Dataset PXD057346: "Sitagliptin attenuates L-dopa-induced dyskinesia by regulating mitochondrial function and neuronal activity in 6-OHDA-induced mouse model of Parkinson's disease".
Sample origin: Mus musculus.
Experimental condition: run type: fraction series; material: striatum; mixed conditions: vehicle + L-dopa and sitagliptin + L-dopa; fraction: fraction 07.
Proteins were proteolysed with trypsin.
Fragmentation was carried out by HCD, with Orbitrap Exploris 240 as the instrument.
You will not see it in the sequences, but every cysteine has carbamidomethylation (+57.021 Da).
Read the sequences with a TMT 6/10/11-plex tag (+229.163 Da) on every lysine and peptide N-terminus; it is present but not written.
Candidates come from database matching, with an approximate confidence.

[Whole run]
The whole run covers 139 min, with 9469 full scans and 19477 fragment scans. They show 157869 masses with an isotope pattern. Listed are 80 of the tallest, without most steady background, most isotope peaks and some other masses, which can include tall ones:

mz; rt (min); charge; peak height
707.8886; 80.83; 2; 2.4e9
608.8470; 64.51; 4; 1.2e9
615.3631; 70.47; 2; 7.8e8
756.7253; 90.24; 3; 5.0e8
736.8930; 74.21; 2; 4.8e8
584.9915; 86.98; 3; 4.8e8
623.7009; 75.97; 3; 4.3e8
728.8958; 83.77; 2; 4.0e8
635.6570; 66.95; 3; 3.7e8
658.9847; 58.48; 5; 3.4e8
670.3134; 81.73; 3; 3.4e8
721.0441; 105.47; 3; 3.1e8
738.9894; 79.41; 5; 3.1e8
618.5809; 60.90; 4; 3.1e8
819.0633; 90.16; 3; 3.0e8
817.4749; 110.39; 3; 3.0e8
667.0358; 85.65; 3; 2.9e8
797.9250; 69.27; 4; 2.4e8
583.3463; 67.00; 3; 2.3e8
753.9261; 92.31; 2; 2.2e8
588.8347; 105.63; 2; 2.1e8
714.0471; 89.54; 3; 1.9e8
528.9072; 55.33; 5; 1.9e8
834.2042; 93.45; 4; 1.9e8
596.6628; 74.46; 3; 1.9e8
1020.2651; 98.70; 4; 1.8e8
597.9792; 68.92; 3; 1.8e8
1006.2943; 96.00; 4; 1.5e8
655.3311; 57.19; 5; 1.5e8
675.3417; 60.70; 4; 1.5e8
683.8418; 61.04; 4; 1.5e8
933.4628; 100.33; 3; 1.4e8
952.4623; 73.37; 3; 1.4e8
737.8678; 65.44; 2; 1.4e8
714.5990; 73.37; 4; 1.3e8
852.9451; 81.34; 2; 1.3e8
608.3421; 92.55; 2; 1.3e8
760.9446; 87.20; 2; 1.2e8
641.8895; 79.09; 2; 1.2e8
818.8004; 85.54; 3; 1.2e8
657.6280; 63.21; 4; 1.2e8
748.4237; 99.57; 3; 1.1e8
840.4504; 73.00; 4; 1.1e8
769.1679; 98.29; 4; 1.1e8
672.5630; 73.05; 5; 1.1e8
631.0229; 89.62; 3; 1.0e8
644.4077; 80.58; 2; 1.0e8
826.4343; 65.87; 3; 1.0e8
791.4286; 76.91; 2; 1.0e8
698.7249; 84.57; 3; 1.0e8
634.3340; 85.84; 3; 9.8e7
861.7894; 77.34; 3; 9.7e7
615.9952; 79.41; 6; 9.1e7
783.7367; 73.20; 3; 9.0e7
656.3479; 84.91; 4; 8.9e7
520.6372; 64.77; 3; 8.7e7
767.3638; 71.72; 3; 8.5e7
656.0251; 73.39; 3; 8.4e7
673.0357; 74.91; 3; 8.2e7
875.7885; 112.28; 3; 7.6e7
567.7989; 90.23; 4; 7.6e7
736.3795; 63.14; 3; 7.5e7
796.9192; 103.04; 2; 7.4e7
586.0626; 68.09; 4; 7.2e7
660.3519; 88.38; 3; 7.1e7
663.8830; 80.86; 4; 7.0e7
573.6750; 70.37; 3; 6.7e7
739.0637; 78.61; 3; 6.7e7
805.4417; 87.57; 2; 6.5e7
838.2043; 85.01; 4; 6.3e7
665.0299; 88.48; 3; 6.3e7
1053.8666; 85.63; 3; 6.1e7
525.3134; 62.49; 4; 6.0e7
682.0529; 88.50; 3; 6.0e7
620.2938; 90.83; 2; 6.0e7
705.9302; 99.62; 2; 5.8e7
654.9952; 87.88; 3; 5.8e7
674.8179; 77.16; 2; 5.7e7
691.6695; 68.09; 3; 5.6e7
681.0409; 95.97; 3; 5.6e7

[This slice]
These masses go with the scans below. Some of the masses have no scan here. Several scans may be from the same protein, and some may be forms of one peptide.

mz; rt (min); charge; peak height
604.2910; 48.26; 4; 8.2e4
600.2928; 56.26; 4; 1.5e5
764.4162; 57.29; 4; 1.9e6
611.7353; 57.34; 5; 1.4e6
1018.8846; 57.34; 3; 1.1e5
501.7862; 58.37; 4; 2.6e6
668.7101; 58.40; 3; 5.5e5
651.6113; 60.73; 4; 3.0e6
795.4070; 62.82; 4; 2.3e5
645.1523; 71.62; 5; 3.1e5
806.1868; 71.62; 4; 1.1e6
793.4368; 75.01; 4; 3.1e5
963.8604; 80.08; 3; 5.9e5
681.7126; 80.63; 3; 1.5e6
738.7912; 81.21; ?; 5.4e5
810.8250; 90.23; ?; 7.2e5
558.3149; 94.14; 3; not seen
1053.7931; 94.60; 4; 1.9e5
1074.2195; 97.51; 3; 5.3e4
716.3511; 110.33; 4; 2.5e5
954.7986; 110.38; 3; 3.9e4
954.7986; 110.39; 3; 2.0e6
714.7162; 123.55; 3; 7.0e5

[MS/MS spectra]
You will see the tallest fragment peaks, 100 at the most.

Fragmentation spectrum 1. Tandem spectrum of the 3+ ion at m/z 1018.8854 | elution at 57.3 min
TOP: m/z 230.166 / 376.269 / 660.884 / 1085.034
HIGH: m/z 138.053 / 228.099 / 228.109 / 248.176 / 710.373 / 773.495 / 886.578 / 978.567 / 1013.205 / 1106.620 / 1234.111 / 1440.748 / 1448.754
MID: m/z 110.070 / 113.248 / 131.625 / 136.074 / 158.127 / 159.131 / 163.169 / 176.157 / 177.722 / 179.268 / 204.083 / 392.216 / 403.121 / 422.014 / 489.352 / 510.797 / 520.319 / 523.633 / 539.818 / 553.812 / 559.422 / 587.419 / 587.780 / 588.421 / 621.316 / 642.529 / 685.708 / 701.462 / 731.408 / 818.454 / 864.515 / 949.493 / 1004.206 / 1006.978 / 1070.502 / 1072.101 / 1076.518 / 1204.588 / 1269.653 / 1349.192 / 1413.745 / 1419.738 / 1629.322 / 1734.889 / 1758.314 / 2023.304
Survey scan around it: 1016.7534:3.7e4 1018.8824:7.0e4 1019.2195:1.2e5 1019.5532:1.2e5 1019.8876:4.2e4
Peptide call: KNYNQPSEVTDRYDLGQVIK
Reliability: secure
Peak identities: 136.074 is Imm-Y; 230.166 is whole tag; 376.269 is y1+; 489.352 is y2+; 553.812 is b5++; 559.422 is a1+; 587.419 is b1+; 588.421 is y3+; 660.884 is y9++; 701.462 is b2+; 710.373 is b8++; 773.495 is y5+; 818.454 is y12++; 864.515 is b3+; 886.578 is y6+; 978.567 is b4+; 1013.205 is precursor-NH3+++; 1076.518 is b14-NH3++; 1085.034 is b14++; 1106.620 is b5+; 1234.111 is b17++; 1419.738 is b8+; 1734.889 is b11+

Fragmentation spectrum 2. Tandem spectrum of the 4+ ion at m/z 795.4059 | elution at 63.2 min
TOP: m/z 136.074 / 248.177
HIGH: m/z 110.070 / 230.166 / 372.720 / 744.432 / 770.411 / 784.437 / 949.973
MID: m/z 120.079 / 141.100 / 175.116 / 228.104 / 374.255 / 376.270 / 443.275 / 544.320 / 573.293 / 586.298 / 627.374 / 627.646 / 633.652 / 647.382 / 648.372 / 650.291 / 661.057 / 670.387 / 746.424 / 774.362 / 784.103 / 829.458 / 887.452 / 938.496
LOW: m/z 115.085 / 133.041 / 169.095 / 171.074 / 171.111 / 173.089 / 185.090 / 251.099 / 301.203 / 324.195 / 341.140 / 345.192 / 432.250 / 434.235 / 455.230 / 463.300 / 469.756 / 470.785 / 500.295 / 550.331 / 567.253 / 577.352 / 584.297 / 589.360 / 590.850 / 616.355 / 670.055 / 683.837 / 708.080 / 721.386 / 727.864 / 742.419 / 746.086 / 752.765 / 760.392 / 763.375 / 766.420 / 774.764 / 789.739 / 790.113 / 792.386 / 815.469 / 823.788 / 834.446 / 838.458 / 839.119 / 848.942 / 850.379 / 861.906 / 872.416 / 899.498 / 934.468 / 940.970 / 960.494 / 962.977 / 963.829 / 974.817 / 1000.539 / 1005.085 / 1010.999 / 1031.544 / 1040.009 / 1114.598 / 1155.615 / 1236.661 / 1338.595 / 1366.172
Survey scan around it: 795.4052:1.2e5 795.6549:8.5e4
Peptide call: AAATPEPAVAQPDSTALEGATGQAPPSSK
Reliability: probable
Peak identities: 230.166 is whole tag; 301.203 is b1+; 324.195 is y4++; 341.140 is internal QPD; 372.720 is y5++; 376.270 is y1+; 443.275 is b3+; 463.300 is y2+; 544.320 is b4+; 550.331 is y3+; 647.382 is y4+; 742.419 is a6+; 744.432 is y5+; 770.411 is b6+; 815.469 is y6+; 938.496 is b8+; 962.977 is y18-H2O++; 1000.539 is y8+; 1236.661 is b11+

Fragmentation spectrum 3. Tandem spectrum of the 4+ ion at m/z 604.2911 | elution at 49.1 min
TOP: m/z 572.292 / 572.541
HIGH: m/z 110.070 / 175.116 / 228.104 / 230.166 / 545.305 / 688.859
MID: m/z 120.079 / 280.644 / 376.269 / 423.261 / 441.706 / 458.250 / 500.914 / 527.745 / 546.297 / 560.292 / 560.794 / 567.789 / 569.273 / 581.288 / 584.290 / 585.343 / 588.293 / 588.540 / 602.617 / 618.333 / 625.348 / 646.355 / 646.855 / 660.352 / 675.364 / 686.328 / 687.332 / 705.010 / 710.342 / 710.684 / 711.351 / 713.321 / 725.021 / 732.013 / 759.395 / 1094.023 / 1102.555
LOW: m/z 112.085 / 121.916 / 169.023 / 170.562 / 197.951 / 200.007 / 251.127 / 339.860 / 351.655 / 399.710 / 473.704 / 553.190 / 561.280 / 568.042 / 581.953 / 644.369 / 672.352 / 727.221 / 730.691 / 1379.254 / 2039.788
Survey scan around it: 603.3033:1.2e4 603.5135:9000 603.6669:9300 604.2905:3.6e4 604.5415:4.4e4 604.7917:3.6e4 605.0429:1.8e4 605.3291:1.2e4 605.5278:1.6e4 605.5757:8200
Peptide call: SIDVDRGFLSGPM[Oxidation]GSGM[Oxidation]RDR
Reliability: probable
Peak identities: 112.085 is Imm-R-NH3; 120.079 is Imm-F; 175.116 is y1+; 230.166 is whole tag; 458.250 is b6++; 545.305 is b3+; 560.292 is b8++; 560.794 is b8++ iso1; 588.293 is precursor-CH4SO++++; 588.540 is precursor-CH4SO++++ iso1; 644.369 is b4+; 660.352 is b10++; 688.859 is b11++; 759.395 is b5+; 1102.555 is b8-NH3+

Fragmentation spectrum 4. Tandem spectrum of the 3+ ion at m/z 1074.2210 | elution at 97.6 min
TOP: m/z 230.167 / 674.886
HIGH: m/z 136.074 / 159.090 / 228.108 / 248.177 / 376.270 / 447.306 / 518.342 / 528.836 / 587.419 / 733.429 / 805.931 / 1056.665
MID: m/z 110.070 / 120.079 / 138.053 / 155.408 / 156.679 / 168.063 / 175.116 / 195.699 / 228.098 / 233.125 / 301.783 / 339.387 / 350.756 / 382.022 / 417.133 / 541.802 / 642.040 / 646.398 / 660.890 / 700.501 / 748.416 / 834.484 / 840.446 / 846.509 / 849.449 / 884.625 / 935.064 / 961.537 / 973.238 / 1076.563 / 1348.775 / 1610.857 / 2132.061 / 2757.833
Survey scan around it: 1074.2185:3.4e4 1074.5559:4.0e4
Peptide call: KILAGDYEFDSPYWDDISQAAK as its M+1 isotope
Reliability: secure
Peak identities: 120.079 is Imm-F; 136.074 is Imm-Y; 159.090 is Imm-W; 230.167 is whole tag; 350.756 is b2++; 376.270 is y1+; 417.133 is internal WDD; 447.306 is y2+; 518.342 is y3+; 528.836 is b6++; 587.419 is b1+; 646.398 is y4+; 674.886 is b8++; 700.501 is b2+; 733.429 is y5+; 748.416 is b9++; 805.931 is b10++; 840.446 is b11-H2O++; 846.509 is y6+; 849.449 is b11++; 884.625 is b4+; 961.537 is y7+; 1056.665 is b6+; 1076.563 is y8+; 1348.775 is b8+; 1610.857 is b10+

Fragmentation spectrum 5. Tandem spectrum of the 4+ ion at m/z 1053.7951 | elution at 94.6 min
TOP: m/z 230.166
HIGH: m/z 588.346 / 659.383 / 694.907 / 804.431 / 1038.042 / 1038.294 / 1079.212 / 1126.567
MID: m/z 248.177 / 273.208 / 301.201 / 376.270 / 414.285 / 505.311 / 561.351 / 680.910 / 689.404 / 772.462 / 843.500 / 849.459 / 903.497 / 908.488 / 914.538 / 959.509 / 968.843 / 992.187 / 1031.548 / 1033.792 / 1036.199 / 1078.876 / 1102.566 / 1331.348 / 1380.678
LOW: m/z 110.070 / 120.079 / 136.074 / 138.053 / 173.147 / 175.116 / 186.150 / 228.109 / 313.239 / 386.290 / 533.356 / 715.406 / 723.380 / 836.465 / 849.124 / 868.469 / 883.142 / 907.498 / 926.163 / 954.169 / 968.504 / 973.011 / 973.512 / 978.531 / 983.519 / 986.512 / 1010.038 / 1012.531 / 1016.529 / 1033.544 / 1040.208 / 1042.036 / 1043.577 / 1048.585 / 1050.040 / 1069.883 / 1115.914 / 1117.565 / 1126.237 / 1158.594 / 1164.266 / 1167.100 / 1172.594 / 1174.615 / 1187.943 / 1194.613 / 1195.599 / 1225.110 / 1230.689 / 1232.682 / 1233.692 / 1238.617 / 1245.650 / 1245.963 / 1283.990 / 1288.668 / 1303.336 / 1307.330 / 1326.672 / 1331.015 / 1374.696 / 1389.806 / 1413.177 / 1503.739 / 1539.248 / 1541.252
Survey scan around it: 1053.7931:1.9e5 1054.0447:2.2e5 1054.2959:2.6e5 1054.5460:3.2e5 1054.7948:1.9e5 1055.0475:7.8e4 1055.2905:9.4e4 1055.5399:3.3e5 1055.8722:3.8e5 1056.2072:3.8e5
Peptide call: ALFQDVQKPSQDEWGKTQEAMEAALAM[Oxidation]EK
Reliability: secure
Peak identities: 120.079 is Imm-F; 230.166 is whole tag; 273.208 is a1+; 301.201 is b1+; 376.270 is y1+; 386.290 is a2+; 414.285 is b2+; 505.311 is y2+; 533.356 is a3+; 561.351 is b3+; 588.346 is y3-CH4SO+; 659.383 is y4-CH4SO+; 689.404 is b4+; 694.907 is b8++; 723.380 is y4+; 772.462 is y5-CH4SO+; 804.431 is b5+; 836.465 is y5+; 843.500 is y6-CH4SO+; 849.124 is b16+++; 849.459 is b16+++ iso1; 903.497 is b6+; 907.498 is y6+; 908.488 is b12++; 914.538 is y7-CH4SO+; 968.504 is b19+++; 968.843 is b19+++ iso1; 973.011 is b13++; 973.512 is b13++ iso1; 978.531 is y7+; 992.187 is b20+++; 1031.548 is b7+; 1043.577 is y8-CH4SO+; 1078.876 is b22+++; 1079.212 is b22+++ iso1; 1102.566 is b23+++; 1126.237 is b24+++; 1174.615 is y9-CH4SO+; 1238.617 is y9+; 1245.650 is y10-CH4SO+; 1374.696 is y11-CH4SO+

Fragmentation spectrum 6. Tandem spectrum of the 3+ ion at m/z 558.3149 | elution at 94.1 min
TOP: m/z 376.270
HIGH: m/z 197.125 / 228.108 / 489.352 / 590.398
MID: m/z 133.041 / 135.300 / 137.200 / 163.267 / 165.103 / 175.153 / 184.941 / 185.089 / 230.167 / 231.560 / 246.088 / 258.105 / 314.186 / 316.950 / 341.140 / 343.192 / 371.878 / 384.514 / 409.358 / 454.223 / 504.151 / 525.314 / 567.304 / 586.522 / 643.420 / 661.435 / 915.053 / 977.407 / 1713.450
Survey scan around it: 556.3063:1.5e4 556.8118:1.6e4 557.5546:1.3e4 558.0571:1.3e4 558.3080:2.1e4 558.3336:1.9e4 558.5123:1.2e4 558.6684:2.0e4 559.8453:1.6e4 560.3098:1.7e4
Peptide call: unknown

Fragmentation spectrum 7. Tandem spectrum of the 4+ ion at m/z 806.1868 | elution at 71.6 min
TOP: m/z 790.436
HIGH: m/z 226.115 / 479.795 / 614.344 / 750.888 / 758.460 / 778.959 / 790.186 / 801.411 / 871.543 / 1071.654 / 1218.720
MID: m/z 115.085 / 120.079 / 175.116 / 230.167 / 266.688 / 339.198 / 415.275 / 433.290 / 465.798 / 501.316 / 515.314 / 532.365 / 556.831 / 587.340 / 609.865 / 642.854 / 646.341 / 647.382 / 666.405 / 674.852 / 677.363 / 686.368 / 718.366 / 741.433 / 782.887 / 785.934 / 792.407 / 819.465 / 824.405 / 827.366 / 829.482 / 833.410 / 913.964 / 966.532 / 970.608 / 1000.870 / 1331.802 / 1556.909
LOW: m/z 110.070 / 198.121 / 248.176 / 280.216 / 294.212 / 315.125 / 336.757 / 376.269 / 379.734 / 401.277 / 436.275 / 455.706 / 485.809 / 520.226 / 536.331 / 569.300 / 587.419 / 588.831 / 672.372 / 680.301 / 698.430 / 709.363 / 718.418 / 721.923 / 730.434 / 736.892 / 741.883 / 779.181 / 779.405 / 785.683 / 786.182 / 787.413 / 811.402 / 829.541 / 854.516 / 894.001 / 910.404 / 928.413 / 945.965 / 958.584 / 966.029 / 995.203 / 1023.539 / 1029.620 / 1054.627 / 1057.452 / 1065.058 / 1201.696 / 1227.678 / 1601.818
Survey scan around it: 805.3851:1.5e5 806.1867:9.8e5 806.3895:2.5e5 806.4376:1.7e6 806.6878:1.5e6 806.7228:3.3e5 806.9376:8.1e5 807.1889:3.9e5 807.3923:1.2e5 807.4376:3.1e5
Peptide call: KIEEAM[Oxidation]DGSETPQLFTVLPEKR
Reliability: secure
Peak identities: 120.079 is Imm-F; 175.116 is y1+; 198.121 is internal PQ-CO; 226.115 is internal PQ; 230.167 is whole tag; 266.688 is y2++; 294.212 is b1++; 339.198 is internal PQL; 379.734 is y4++; 415.275 is b3++; 436.275 is y5++; 479.795 is b4++; 485.809 is y6++; 515.314 is b5++; 532.365 is y2+; 536.331 is y7++; 587.419 is b1+; 588.831 is b6++; 609.865 is y8++; 646.341 is b7++; 666.405 is y9++; 674.852 is b8++; 709.363 is b9-H2O++; 718.366 is b9++; 721.923 is y10-NH3++; 730.434 is y10++; 741.433 is y4-NH3+; 758.460 is y4+; 778.959 is y11++; 782.887 is b10++; 790.186 is precursor-CH4SO++++; 790.436 is precursor-CH4SO++++ iso1; 824.405 is b11-H2O++; 829.482 is y12++; 829.541 is b3+; 833.410 is b11++; 854.516 is y5-NH3+; 871.543 is y5+; 894.001 is y13++; 945.965 is b13++; 958.584 is b4+; 966.029 is y15++; 966.532 is y15++ iso1; 970.608 is y6+; 1023.539 is y16++; 1029.620 is b5+; 1054.627 is y7-NH3+; 1071.654 is y7+; 1201.696 is y8-NH3+; 1218.720 is y8+; 1227.678 is b7-CH4SO+; 1331.802 is y9+; 1556.909 is y11+; 1601.818 is b11-CH4SO+

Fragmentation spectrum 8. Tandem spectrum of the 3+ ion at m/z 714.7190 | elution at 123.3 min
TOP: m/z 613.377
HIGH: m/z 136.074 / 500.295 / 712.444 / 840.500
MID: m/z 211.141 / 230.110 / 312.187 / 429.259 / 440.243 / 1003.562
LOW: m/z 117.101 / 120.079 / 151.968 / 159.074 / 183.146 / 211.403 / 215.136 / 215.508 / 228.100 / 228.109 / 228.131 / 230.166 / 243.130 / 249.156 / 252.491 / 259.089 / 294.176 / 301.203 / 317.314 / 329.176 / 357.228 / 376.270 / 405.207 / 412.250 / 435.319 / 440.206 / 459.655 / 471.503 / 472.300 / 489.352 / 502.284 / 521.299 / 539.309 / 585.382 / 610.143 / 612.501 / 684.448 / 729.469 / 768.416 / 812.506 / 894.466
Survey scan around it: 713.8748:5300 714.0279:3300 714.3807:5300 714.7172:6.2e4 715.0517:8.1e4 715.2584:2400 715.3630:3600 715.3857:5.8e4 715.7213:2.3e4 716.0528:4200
Peptide call: AQALVQYLEEPLTQVAAS[Dehydrated]
Reliability: probable
Peak identities: 136.074 is Imm-Y; 159.074 is y2+; 183.146 is internal PL-CO; 211.141 is internal PL; 215.136 is internal LT; 228.131 is internal VQ; 230.110 is y3+; 230.166 is whole tag; 243.130 is internal LE; 259.089 is internal EE; 294.176 is internal PLT-H2O; 301.203 is b1+; 312.187 is internal PLT; 329.176 is y4+; 405.207 is internal QYL; 412.250 is internal QALV; 429.259 is b2+; 440.206 is y5-NH3+; 440.243 is internal PLTQ; 472.300 is a3+; 500.295 is b3+; 539.309 is internal PLTQV; 585.382 is a4+; 613.377 is b4+; 684.448 is a5+; 712.444 is b5+; 768.416 is y8+; 812.506 is a6+; 840.500 is b6+; 1003.562 is b7+

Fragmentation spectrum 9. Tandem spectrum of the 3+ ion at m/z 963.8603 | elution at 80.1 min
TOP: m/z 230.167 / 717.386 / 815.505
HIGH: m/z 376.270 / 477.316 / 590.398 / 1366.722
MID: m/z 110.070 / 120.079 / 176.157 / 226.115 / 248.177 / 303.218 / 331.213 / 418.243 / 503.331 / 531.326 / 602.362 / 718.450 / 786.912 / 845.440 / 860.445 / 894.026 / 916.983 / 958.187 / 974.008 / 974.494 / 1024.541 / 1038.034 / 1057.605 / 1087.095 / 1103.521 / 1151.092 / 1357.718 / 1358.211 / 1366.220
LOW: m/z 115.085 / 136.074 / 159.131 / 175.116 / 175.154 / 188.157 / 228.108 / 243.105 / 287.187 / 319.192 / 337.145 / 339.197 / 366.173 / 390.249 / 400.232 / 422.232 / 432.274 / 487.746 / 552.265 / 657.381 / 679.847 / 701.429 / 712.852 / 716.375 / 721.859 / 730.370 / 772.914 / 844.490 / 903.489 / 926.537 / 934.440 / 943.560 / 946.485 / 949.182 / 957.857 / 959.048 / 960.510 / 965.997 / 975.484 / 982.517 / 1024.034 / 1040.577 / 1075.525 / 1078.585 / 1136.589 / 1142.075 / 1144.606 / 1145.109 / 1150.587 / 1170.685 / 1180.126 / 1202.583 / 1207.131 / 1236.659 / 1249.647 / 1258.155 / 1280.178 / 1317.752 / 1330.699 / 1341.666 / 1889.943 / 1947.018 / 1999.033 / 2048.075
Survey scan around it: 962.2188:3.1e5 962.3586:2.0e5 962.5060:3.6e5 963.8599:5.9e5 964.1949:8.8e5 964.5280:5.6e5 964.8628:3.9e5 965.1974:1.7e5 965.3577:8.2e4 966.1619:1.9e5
Peptide call: TSLADQEEVRTIFINQPQLTK
Reliability: secure
Peak identities: 120.079 is Imm-F; 226.115 is internal QP; 230.167 is whole tag; 243.105 is internal NQ; 287.187 is y3-NH3++; 303.218 is a1+; 331.213 is b1+; 339.197 is internal PQL; 376.270 is y1+; 390.249 is a2+; 400.232 is b2-H2O+; 418.243 is b2+; 477.316 is y2+; 503.331 is a3+; 531.326 is b3+; 590.398 is y3+; 602.362 is b4+; 679.847 is b10++; 701.429 is y4-NH3+; 717.386 is b5+; 718.450 is y4+; 721.859 is b11-NH3++; 730.370 is b11++; 786.912 is b12++; 815.505 is y5+; 844.490 is y12++; 845.440 is b6+; 860.445 is b13++; 894.026 is y13++; 916.983 is b14++; 926.537 is y6-NH3+; 943.560 is y6+; 957.857 is precursor-H2O+++; 958.187 is precursor-NH3+++; 974.008 is b15++; 1038.034 is b16++; 1040.577 is y7-NH3+; 1057.605 is y7+; 1075.525 is a8+; 1078.585 is y16-NH3++; 1087.095 is y16++; 1103.521 is b8+; 1142.075 is b18-NH3++; 1144.606 is y17++; 1145.109 is y17++ iso1; 1150.587 is b18++; 1151.092 is b18++ iso1; 1170.685 is y8+; 1180.126 is y18++; 1202.583 is b9+; 1207.131 is b19++; 1236.659 is y19++; 1280.178 is y20++; 1317.752 is y9+; 1341.666 is b10-NH3+; 1947.018 is b15+

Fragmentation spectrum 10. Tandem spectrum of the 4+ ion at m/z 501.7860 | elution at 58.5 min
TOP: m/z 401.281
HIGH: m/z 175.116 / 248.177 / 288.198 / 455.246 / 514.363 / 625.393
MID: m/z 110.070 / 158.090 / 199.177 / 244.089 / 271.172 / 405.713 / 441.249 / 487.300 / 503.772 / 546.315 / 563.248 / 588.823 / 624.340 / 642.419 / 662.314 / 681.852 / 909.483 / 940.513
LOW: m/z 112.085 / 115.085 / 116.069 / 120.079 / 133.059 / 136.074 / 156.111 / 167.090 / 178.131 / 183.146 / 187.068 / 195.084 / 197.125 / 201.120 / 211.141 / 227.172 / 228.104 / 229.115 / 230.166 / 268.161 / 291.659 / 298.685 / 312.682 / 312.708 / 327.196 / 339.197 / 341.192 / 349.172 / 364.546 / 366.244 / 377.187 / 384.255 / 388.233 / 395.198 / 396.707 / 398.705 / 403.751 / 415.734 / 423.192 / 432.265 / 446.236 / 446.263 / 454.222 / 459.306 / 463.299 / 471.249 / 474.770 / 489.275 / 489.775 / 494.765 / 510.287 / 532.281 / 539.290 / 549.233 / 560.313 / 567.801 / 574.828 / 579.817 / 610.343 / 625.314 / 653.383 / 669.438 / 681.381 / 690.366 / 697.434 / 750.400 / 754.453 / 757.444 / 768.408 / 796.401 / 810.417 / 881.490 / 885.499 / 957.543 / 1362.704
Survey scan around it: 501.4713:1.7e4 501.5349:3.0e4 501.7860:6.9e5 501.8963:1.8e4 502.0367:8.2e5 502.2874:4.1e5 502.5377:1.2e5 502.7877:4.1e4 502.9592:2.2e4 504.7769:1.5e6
Peptide call: LDGHGTVPLGADQILLR
Reliability: secure
Peak identities: 110.070 is Imm-H; 112.085 is Imm-R-NH3; 158.090 is y1-NH3+; 167.090 is internal GH-CO; 175.116 is y1+; 183.146 is internal PL-CO; 187.068 is internal AD; 195.084 is internal GH; 197.125 is internal VP; 199.177 is internal IL-CO; 201.120 is internal TV; 211.141 is internal PL; 227.172 is internal IL; 230.166 is whole tag; 244.089 is internal DQ; 268.161 is internal PLG; 271.172 is y2-NH3+; 288.198 is y2+; 339.197 is internal PLGA; 384.255 is y3-NH3+; 395.198 is internal HGTV; 396.707 is b6-H2O++; 401.281 is y3+; 405.713 is b6++; 454.222 is internal PLGAD; 455.246 is b7++; 487.300 is a3+; 494.765 is b8-H2O++; 503.772 is b8++; 514.363 is y4+; 560.313 is b9++; 579.817 is b10-H2O++; 588.823 is b10++; 624.340 is b11++; 625.393 is y5-NH3+; 642.419 is y5+; 681.852 is b12++; 757.444 is y6+; 810.417 is b6+; 881.490 is a7+; 885.499 is y8+; 909.483 is b7+; 1362.704 is b12+

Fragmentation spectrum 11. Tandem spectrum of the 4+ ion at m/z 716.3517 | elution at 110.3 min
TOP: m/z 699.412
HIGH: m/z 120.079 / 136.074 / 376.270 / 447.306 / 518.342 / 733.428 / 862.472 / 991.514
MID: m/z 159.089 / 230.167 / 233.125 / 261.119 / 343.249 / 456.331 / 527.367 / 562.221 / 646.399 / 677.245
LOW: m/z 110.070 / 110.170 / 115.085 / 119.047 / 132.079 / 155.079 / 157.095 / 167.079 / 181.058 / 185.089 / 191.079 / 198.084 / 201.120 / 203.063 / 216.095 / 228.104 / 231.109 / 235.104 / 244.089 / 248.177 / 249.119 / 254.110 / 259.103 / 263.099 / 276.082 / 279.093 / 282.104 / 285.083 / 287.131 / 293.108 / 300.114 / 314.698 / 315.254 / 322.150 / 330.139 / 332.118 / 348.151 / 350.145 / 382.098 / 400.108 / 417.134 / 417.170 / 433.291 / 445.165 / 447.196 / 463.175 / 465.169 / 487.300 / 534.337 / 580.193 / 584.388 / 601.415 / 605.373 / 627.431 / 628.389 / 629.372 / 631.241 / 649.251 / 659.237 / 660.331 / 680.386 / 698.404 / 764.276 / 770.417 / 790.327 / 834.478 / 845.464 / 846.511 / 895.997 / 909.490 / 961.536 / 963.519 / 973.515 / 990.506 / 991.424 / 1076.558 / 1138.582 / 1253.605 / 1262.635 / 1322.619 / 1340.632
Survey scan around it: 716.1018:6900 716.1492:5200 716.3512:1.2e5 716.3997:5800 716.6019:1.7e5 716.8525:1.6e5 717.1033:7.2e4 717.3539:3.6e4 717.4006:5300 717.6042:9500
Peptide call: ILAGDYEFDSPYWDDISQAAK
Reliability: secure
Peak identities: 120.079 is Imm-F; 136.074 is Imm-Y; 157.095 is internal SP-CO; 159.089 is Imm-W; 167.079 is internal SP-H2O; 185.089 is internal SP; 198.084 is internal SQ-H2O; 201.120 is internal IS; 203.063 is internal DS; 216.095 is internal SQ; 230.167 is whole tag; 233.125 is internal PY-CO; 235.104 is internal FD-CO; 244.089 is internal AGD; 261.119 is internal PY; 263.099 is internal FD; 279.093 is internal DY; 282.104 is internal DSP-H2O; 287.131 is internal SQA; 293.108 is internal YE; 300.114 is internal DSP; 315.254 is a1+; 322.150 is internal YW-CO; 330.139 is internal SPY-H2O; 343.249 is b1+; 348.151 is internal SPY; 350.145 is internal YW; 376.270 is y1+; 417.134 is internal WDD; 447.196 is internal PYW; 447.306 is y2+; 456.331 is b2+; 463.175 is internal DSPY; 465.169 is internal YWD; 518.342 is y3+; 527.367 is b3+; 562.221 is internal PYWD; 580.193 is internal YWDD; 584.388 is b4+; 628.389 is y4-H2O+; 629.372 is y4-NH3+; 646.399 is y4+; 677.245 is internal PYWDD; 699.412 is b5+; 733.428 is y5+; 790.327 is internal PYWDDI; 834.478 is a6+; 846.511 is y6+; 862.472 is b6+; 961.536 is y7+; 963.519 is a7+; 991.514 is b7+; 1076.558 is y8+; 1138.582 is b8+; 1253.605 is b9+; 1262.635 is y9+; 1322.619 is b10-H2O+; 1340.632 is b10+

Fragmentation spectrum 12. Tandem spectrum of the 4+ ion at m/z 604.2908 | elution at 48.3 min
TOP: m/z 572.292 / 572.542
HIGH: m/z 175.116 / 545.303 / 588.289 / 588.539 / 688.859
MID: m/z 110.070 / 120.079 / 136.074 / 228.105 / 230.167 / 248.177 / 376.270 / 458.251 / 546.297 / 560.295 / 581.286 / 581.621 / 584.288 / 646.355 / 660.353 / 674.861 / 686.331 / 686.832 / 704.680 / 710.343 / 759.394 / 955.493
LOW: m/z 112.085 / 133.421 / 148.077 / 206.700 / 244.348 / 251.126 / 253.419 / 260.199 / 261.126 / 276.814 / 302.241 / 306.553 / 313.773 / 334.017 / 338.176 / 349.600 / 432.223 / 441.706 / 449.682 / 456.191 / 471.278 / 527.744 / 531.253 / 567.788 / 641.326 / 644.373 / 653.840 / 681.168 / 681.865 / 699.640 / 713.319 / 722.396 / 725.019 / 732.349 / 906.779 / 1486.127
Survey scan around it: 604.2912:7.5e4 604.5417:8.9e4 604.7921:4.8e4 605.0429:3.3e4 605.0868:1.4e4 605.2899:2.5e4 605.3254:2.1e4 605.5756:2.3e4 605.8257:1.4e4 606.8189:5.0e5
Same precursor as scan 3. Recurring here: that scan's b3+, b4+, b5+, b6++, b8++, b10++, b11++ and y1+.
Peptide call: SIDVDRGFLSGPM[Oxidation]GSGM[Oxidation]RDR
Reliability: probable
Peak identities: 112.085 is Imm-R-NH3; 120.079 is Imm-F; 175.116 is y1+; 230.167 is whole tag; 458.251 is b6++; 545.303 is b3+; 560.295 is b8++; 588.289 is precursor-CH4SO++++; 588.539 is precursor-CH4SO++++ iso1; 644.373 is b4+; 660.353 is b10++; 688.859 is b11++; 759.394 is b5+; 955.493 is b7-NH3+

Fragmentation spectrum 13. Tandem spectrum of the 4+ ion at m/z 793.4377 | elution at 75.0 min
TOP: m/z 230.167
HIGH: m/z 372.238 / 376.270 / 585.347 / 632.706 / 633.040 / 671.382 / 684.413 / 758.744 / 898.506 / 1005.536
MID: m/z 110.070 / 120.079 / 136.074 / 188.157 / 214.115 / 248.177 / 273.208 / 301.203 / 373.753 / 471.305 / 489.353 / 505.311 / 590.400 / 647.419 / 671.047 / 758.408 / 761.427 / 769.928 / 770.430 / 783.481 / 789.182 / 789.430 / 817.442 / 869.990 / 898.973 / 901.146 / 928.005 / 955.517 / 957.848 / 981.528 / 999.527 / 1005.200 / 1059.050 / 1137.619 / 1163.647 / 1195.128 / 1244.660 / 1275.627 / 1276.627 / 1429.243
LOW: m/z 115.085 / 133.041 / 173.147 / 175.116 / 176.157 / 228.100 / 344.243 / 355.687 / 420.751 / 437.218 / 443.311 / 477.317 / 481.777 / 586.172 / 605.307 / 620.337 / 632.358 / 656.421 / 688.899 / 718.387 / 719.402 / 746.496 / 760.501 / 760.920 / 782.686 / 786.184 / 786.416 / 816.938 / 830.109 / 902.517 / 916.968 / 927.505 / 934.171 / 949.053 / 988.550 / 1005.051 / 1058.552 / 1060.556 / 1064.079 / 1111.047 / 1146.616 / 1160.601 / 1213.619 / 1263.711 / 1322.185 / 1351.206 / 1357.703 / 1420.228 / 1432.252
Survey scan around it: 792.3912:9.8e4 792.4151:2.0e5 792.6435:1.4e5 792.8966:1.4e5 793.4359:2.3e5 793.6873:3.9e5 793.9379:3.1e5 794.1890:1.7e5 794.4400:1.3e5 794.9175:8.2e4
Peptide call: AAVNVVDFDDKYIVSASGDRTIK
Reliability: secure
Peak identities: 120.079 is Imm-F; 136.074 is Imm-Y; 230.167 is whole tag; 273.208 is a1+; 301.203 is b1+; 344.243 is a2+; 372.238 is b2+; 373.753 is y4++; 376.270 is y1+; 443.311 is a3+; 471.305 is b3+; 489.353 is y2+; 585.347 is b4+; 590.400 is y3+; 632.706 is y13+++; 633.040 is y13+++ iso1; 656.421 is a5+; 671.047 is y14+++; 671.382 is y14+++ iso1; 684.413 is b5+; 718.387 is y22++++; 746.496 is y4+; 758.408 is y16+++; 760.920 is y12-H2O++; 769.928 is y12++; 770.430 is y12++ iso1; 783.481 is b6+; 789.182 is precursor-NH3++++; 789.430 is precursor-NH3++++ iso1; 816.938 is b11++; 817.442 is b11++ iso1; 898.506 is b7+; 988.550 is y7-NH3+; 1146.616 is y9-NH3+; 1160.601 is b9+; 1163.647 is y9+; 1275.627 is b10+; 1276.627 is b10+ iso1

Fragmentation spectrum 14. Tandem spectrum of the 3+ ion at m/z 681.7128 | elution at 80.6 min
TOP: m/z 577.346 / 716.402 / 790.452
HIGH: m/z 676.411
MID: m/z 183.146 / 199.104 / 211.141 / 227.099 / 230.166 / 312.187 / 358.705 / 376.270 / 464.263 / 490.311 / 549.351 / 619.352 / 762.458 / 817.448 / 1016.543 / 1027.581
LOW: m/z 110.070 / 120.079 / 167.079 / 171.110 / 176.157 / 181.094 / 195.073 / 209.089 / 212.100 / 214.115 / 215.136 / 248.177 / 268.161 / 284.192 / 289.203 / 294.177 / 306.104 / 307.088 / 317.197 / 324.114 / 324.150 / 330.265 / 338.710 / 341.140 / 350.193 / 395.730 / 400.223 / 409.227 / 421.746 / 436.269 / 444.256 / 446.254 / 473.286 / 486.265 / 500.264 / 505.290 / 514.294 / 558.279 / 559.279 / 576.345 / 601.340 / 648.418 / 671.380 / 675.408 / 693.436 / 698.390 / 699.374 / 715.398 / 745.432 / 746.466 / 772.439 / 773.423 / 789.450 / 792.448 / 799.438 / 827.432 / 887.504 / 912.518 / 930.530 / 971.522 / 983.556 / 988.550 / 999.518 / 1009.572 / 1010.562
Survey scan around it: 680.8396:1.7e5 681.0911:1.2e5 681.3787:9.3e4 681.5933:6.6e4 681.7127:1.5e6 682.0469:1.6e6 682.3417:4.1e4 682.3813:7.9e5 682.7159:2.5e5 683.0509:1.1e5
Peptide call: SFLVNPEPLTPENK
Reliability: secure
Peak identities: 120.079 is Imm-F; 171.110 is internal TP-CO; 181.094 is internal TP-H2O; 183.146 is internal PL-CO; 199.104 is internal TP; 209.089 is internal PE-H2O; 211.141 is internal PL; 212.100 is internal NP; 214.115 is internal VN; 215.136 is internal LT; 227.099 is internal PE; 230.166 is whole tag; 289.203 is a1+; 294.177 is internal PLT-H2O; 312.187 is internal PLT; 317.197 is b1+; 324.150 is internal PEP; 341.140 is internal NPE; 350.193 is y4-NH3++; 358.705 is y4++; 376.270 is y1+; 400.223 is y5-H2O++; 409.227 is y5++; 436.269 is a2+; 446.254 is b2-H2O+; 464.263 is b2+; 473.286 is y2-NH3+; 490.311 is y2+; 505.290 is y7-H2O++; 514.294 is y7++; 549.351 is a3+; 577.346 is b3+; 601.340 is y3-H2O+; 619.352 is y3+; 648.418 is a4+; 676.411 is b4+; 698.390 is y4-H2O+; 699.374 is y4-NH3+; 716.402 is y4+; 762.458 is a5+; 772.439 is b5-H2O+; 773.423 is b5-NH3+; 790.452 is b5+; 799.438 is y5-H2O+; 817.448 is y5+; 887.504 is b6+; 912.518 is y6-H2O+; 930.530 is y6+; 988.550 is a7+; 999.518 is b7-NH3+; 1009.572 is y7-H2O+; 1010.562 is y7-NH3+; 1016.543 is b7+; 1027.581 is y7+

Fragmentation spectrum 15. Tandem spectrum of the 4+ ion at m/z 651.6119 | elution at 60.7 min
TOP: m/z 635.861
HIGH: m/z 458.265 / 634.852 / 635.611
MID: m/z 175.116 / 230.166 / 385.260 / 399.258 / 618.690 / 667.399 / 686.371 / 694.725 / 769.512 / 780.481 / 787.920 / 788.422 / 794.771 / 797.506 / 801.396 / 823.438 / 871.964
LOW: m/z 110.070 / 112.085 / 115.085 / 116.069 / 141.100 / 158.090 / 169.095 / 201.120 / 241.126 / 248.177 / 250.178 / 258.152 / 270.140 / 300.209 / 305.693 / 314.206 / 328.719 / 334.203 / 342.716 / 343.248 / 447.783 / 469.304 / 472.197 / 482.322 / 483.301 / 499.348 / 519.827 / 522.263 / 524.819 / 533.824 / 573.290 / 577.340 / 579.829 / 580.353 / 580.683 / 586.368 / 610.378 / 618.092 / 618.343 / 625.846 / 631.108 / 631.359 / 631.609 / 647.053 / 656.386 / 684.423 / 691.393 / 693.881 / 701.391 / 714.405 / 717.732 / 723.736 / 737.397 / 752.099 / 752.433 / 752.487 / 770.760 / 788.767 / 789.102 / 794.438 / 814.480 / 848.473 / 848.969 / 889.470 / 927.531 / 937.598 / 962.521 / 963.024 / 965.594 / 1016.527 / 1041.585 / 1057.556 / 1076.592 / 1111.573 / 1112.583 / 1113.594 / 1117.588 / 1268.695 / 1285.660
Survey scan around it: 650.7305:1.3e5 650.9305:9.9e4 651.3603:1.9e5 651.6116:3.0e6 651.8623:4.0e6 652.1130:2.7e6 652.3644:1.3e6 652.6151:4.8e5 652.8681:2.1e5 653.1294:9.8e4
Peptide call: IRQGLPATSDIKDIDSLM[Oxidation]R
Reliability: secure
Peak identities: 112.085 is Imm-R-NH3; 158.090 is y1-NH3+; 175.116 is y1+; 230.166 is whole tag; 250.178 is b2++; 258.152 is y2-CH4SO+; 270.140 is internal PAT; 305.693 is b3-NH3++; 314.206 is b3++; 334.203 is b4-NH3++; 342.716 is b4++; 343.248 is b1+; 399.258 is b5++; 447.783 is b6++; 458.265 is y4-CH4SO+; 472.197 is internal PATSD; 482.322 is b2-NH3+; 483.301 is b7++; 499.348 is b2+; 522.263 is y4+; 524.819 is b8-H2O++; 533.824 is b8++; 573.290 is y5-CH4SO+; 577.340 is b9++; 580.353 is b12+++; 580.683 is b12+++ iso1; 586.368 is internal DIK; 610.378 is b3-NH3+; 618.690 is b13+++; 625.846 is b10-H2O++; 634.852 is b10++; 635.611 is precursor-CH4SO++++; 635.861 is precursor-CH4SO++++ iso1; 656.386 is b14+++; 667.399 is b4-NH3+; 684.423 is b4+; 686.371 is y6-CH4SO+; 691.393 is b11++; 694.725 is b15+++; 701.391 is internal DIKD; 723.736 is b16+++; 769.512 is a5+; 780.481 is b5-NH3+; 797.506 is b5+; 801.396 is y7-CH4SO+; 927.531 is b13++; 937.598 is a7+; 965.594 is b7+; 1041.585 is b15++; 1076.592 is b16-NH3++; 1268.695 is b10+

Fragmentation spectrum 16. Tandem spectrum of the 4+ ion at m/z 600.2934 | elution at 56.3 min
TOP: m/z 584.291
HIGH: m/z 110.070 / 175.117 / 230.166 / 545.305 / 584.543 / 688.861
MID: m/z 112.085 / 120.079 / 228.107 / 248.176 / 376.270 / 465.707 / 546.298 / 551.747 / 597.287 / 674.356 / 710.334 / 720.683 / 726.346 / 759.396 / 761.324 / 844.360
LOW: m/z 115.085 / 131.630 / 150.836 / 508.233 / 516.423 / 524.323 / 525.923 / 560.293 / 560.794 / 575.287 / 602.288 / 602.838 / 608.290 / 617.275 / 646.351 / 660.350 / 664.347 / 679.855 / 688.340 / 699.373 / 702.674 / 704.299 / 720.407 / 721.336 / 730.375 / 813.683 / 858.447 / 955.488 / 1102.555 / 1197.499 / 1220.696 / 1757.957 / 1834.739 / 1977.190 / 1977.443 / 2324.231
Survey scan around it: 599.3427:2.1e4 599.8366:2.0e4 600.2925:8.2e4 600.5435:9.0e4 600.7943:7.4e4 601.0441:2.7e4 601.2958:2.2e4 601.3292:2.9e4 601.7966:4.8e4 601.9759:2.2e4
Relative to scan 12, the neutral mass is about 15.99 Da lighter. Recurring here: scan 12's b3+, b5+, b8++, b10++, b11++ and y1+.
Peptide call: SIDVDRGFLSGPM[Oxidation]GSGMRDR
Reliability: probable
Peak identities: 112.085 is Imm-R-NH3; 120.079 is Imm-F; 175.117 is y1+; 230.166 is whole tag; 545.305 is b3+; 560.293 is b8++; 584.291 is precursor-CH4SO++++; 584.543 is precursor-CH4SO++++ iso1; 617.275 is y5-NH3+; 660.350 is b10++; 679.855 is b11-H2O++; 688.861 is b11++; 704.299 is y6-NH3+; 721.336 is y6+; 759.396 is b5+; 761.324 is y7-NH3+; 955.488 is b7-NH3+; 1102.555 is b8-NH3+

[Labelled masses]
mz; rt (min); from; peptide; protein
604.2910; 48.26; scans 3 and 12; SIDVDRGFLSGPM[Oxidation]GSGM[Oxidation]RDR; Myef2
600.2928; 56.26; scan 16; SIDVDRGFLSGPM[Oxidation]GSGMRDR; Myef2
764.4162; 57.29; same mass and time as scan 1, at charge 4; KNYNQPSEVTDRYDLGQVIK; Camkv
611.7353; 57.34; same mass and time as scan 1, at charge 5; KNYNQPSEVTDRYDLGQVIK; Camkv
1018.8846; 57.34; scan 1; KNYNQPSEVTDRYDLGQVIK; Camkv
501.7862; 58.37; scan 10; LDGHGTVPLGADQILLR; Atp8a1
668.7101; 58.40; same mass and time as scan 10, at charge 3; LDGHGTVPLGADQILLR; Atp8a1
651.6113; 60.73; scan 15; IRQGLPATSDIKDIDSLM[Oxidation]R; Atp8a1
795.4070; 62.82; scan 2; AAATPEPAVAQPDSTALEGATGQAPPSSK; Camkv
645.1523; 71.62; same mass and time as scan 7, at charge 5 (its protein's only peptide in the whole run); KIEEAM[Oxidation]DGSETPQLFTVLPEKR; Sf3b2 (rests on one peptide)
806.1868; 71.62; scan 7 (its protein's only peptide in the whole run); KIEEAM[Oxidation]DGSETPQLFTVLPEKR; Sf3b2 (rests on one peptide)
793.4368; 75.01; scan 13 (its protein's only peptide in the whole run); AAVNVVDFDDKYIVSASGDRTIK; Fbxw11 (or a close relative) (rests on one peptide)
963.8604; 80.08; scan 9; TSLADQEEVRTIFINQPQLTK; Atp8a1
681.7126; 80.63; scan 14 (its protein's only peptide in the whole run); SFLVNPEPLTPENK; Dzank1 (rests on one peptide)
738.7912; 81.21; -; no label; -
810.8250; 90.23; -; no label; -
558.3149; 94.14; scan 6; no label; -
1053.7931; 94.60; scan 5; ALFQDVQKPSQDEWGKTQEAMEAALAM[Oxidation]EK; Ftl1
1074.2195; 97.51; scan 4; KILAGDYEFDSPYWDDISQAAK as its M+1 isotope; Camkv
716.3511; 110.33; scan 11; ILAGDYEFDSPYWDDISQAAK; Camkv
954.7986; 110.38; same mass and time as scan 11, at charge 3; ILAGDYEFDSPYWDDISQAAK; Camkv
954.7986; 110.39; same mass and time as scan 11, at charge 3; ILAGDYEFDSPYWDDISQAAK; Camkv
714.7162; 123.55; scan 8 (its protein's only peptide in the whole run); AQALVQYLEEPLTQVAAS[Dehydrated]; Lamtor2 (rests on one peptide)

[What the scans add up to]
- Scans 1, 2, 4 and 11: 4 peptides of CaM kinase-like vesicle-associated protein (Camkv, Q3UHL1). These scans cover residues 12-31, 239-260 and 467-495 of its 512 residues.
- Scans 9, 10 and 15: 3 peptides of Phospholipid-transporting ATPase IA (Atp8a1, P70704). These scans cover residues 28-48, 196-214 and 237-253 of its 1164 residues.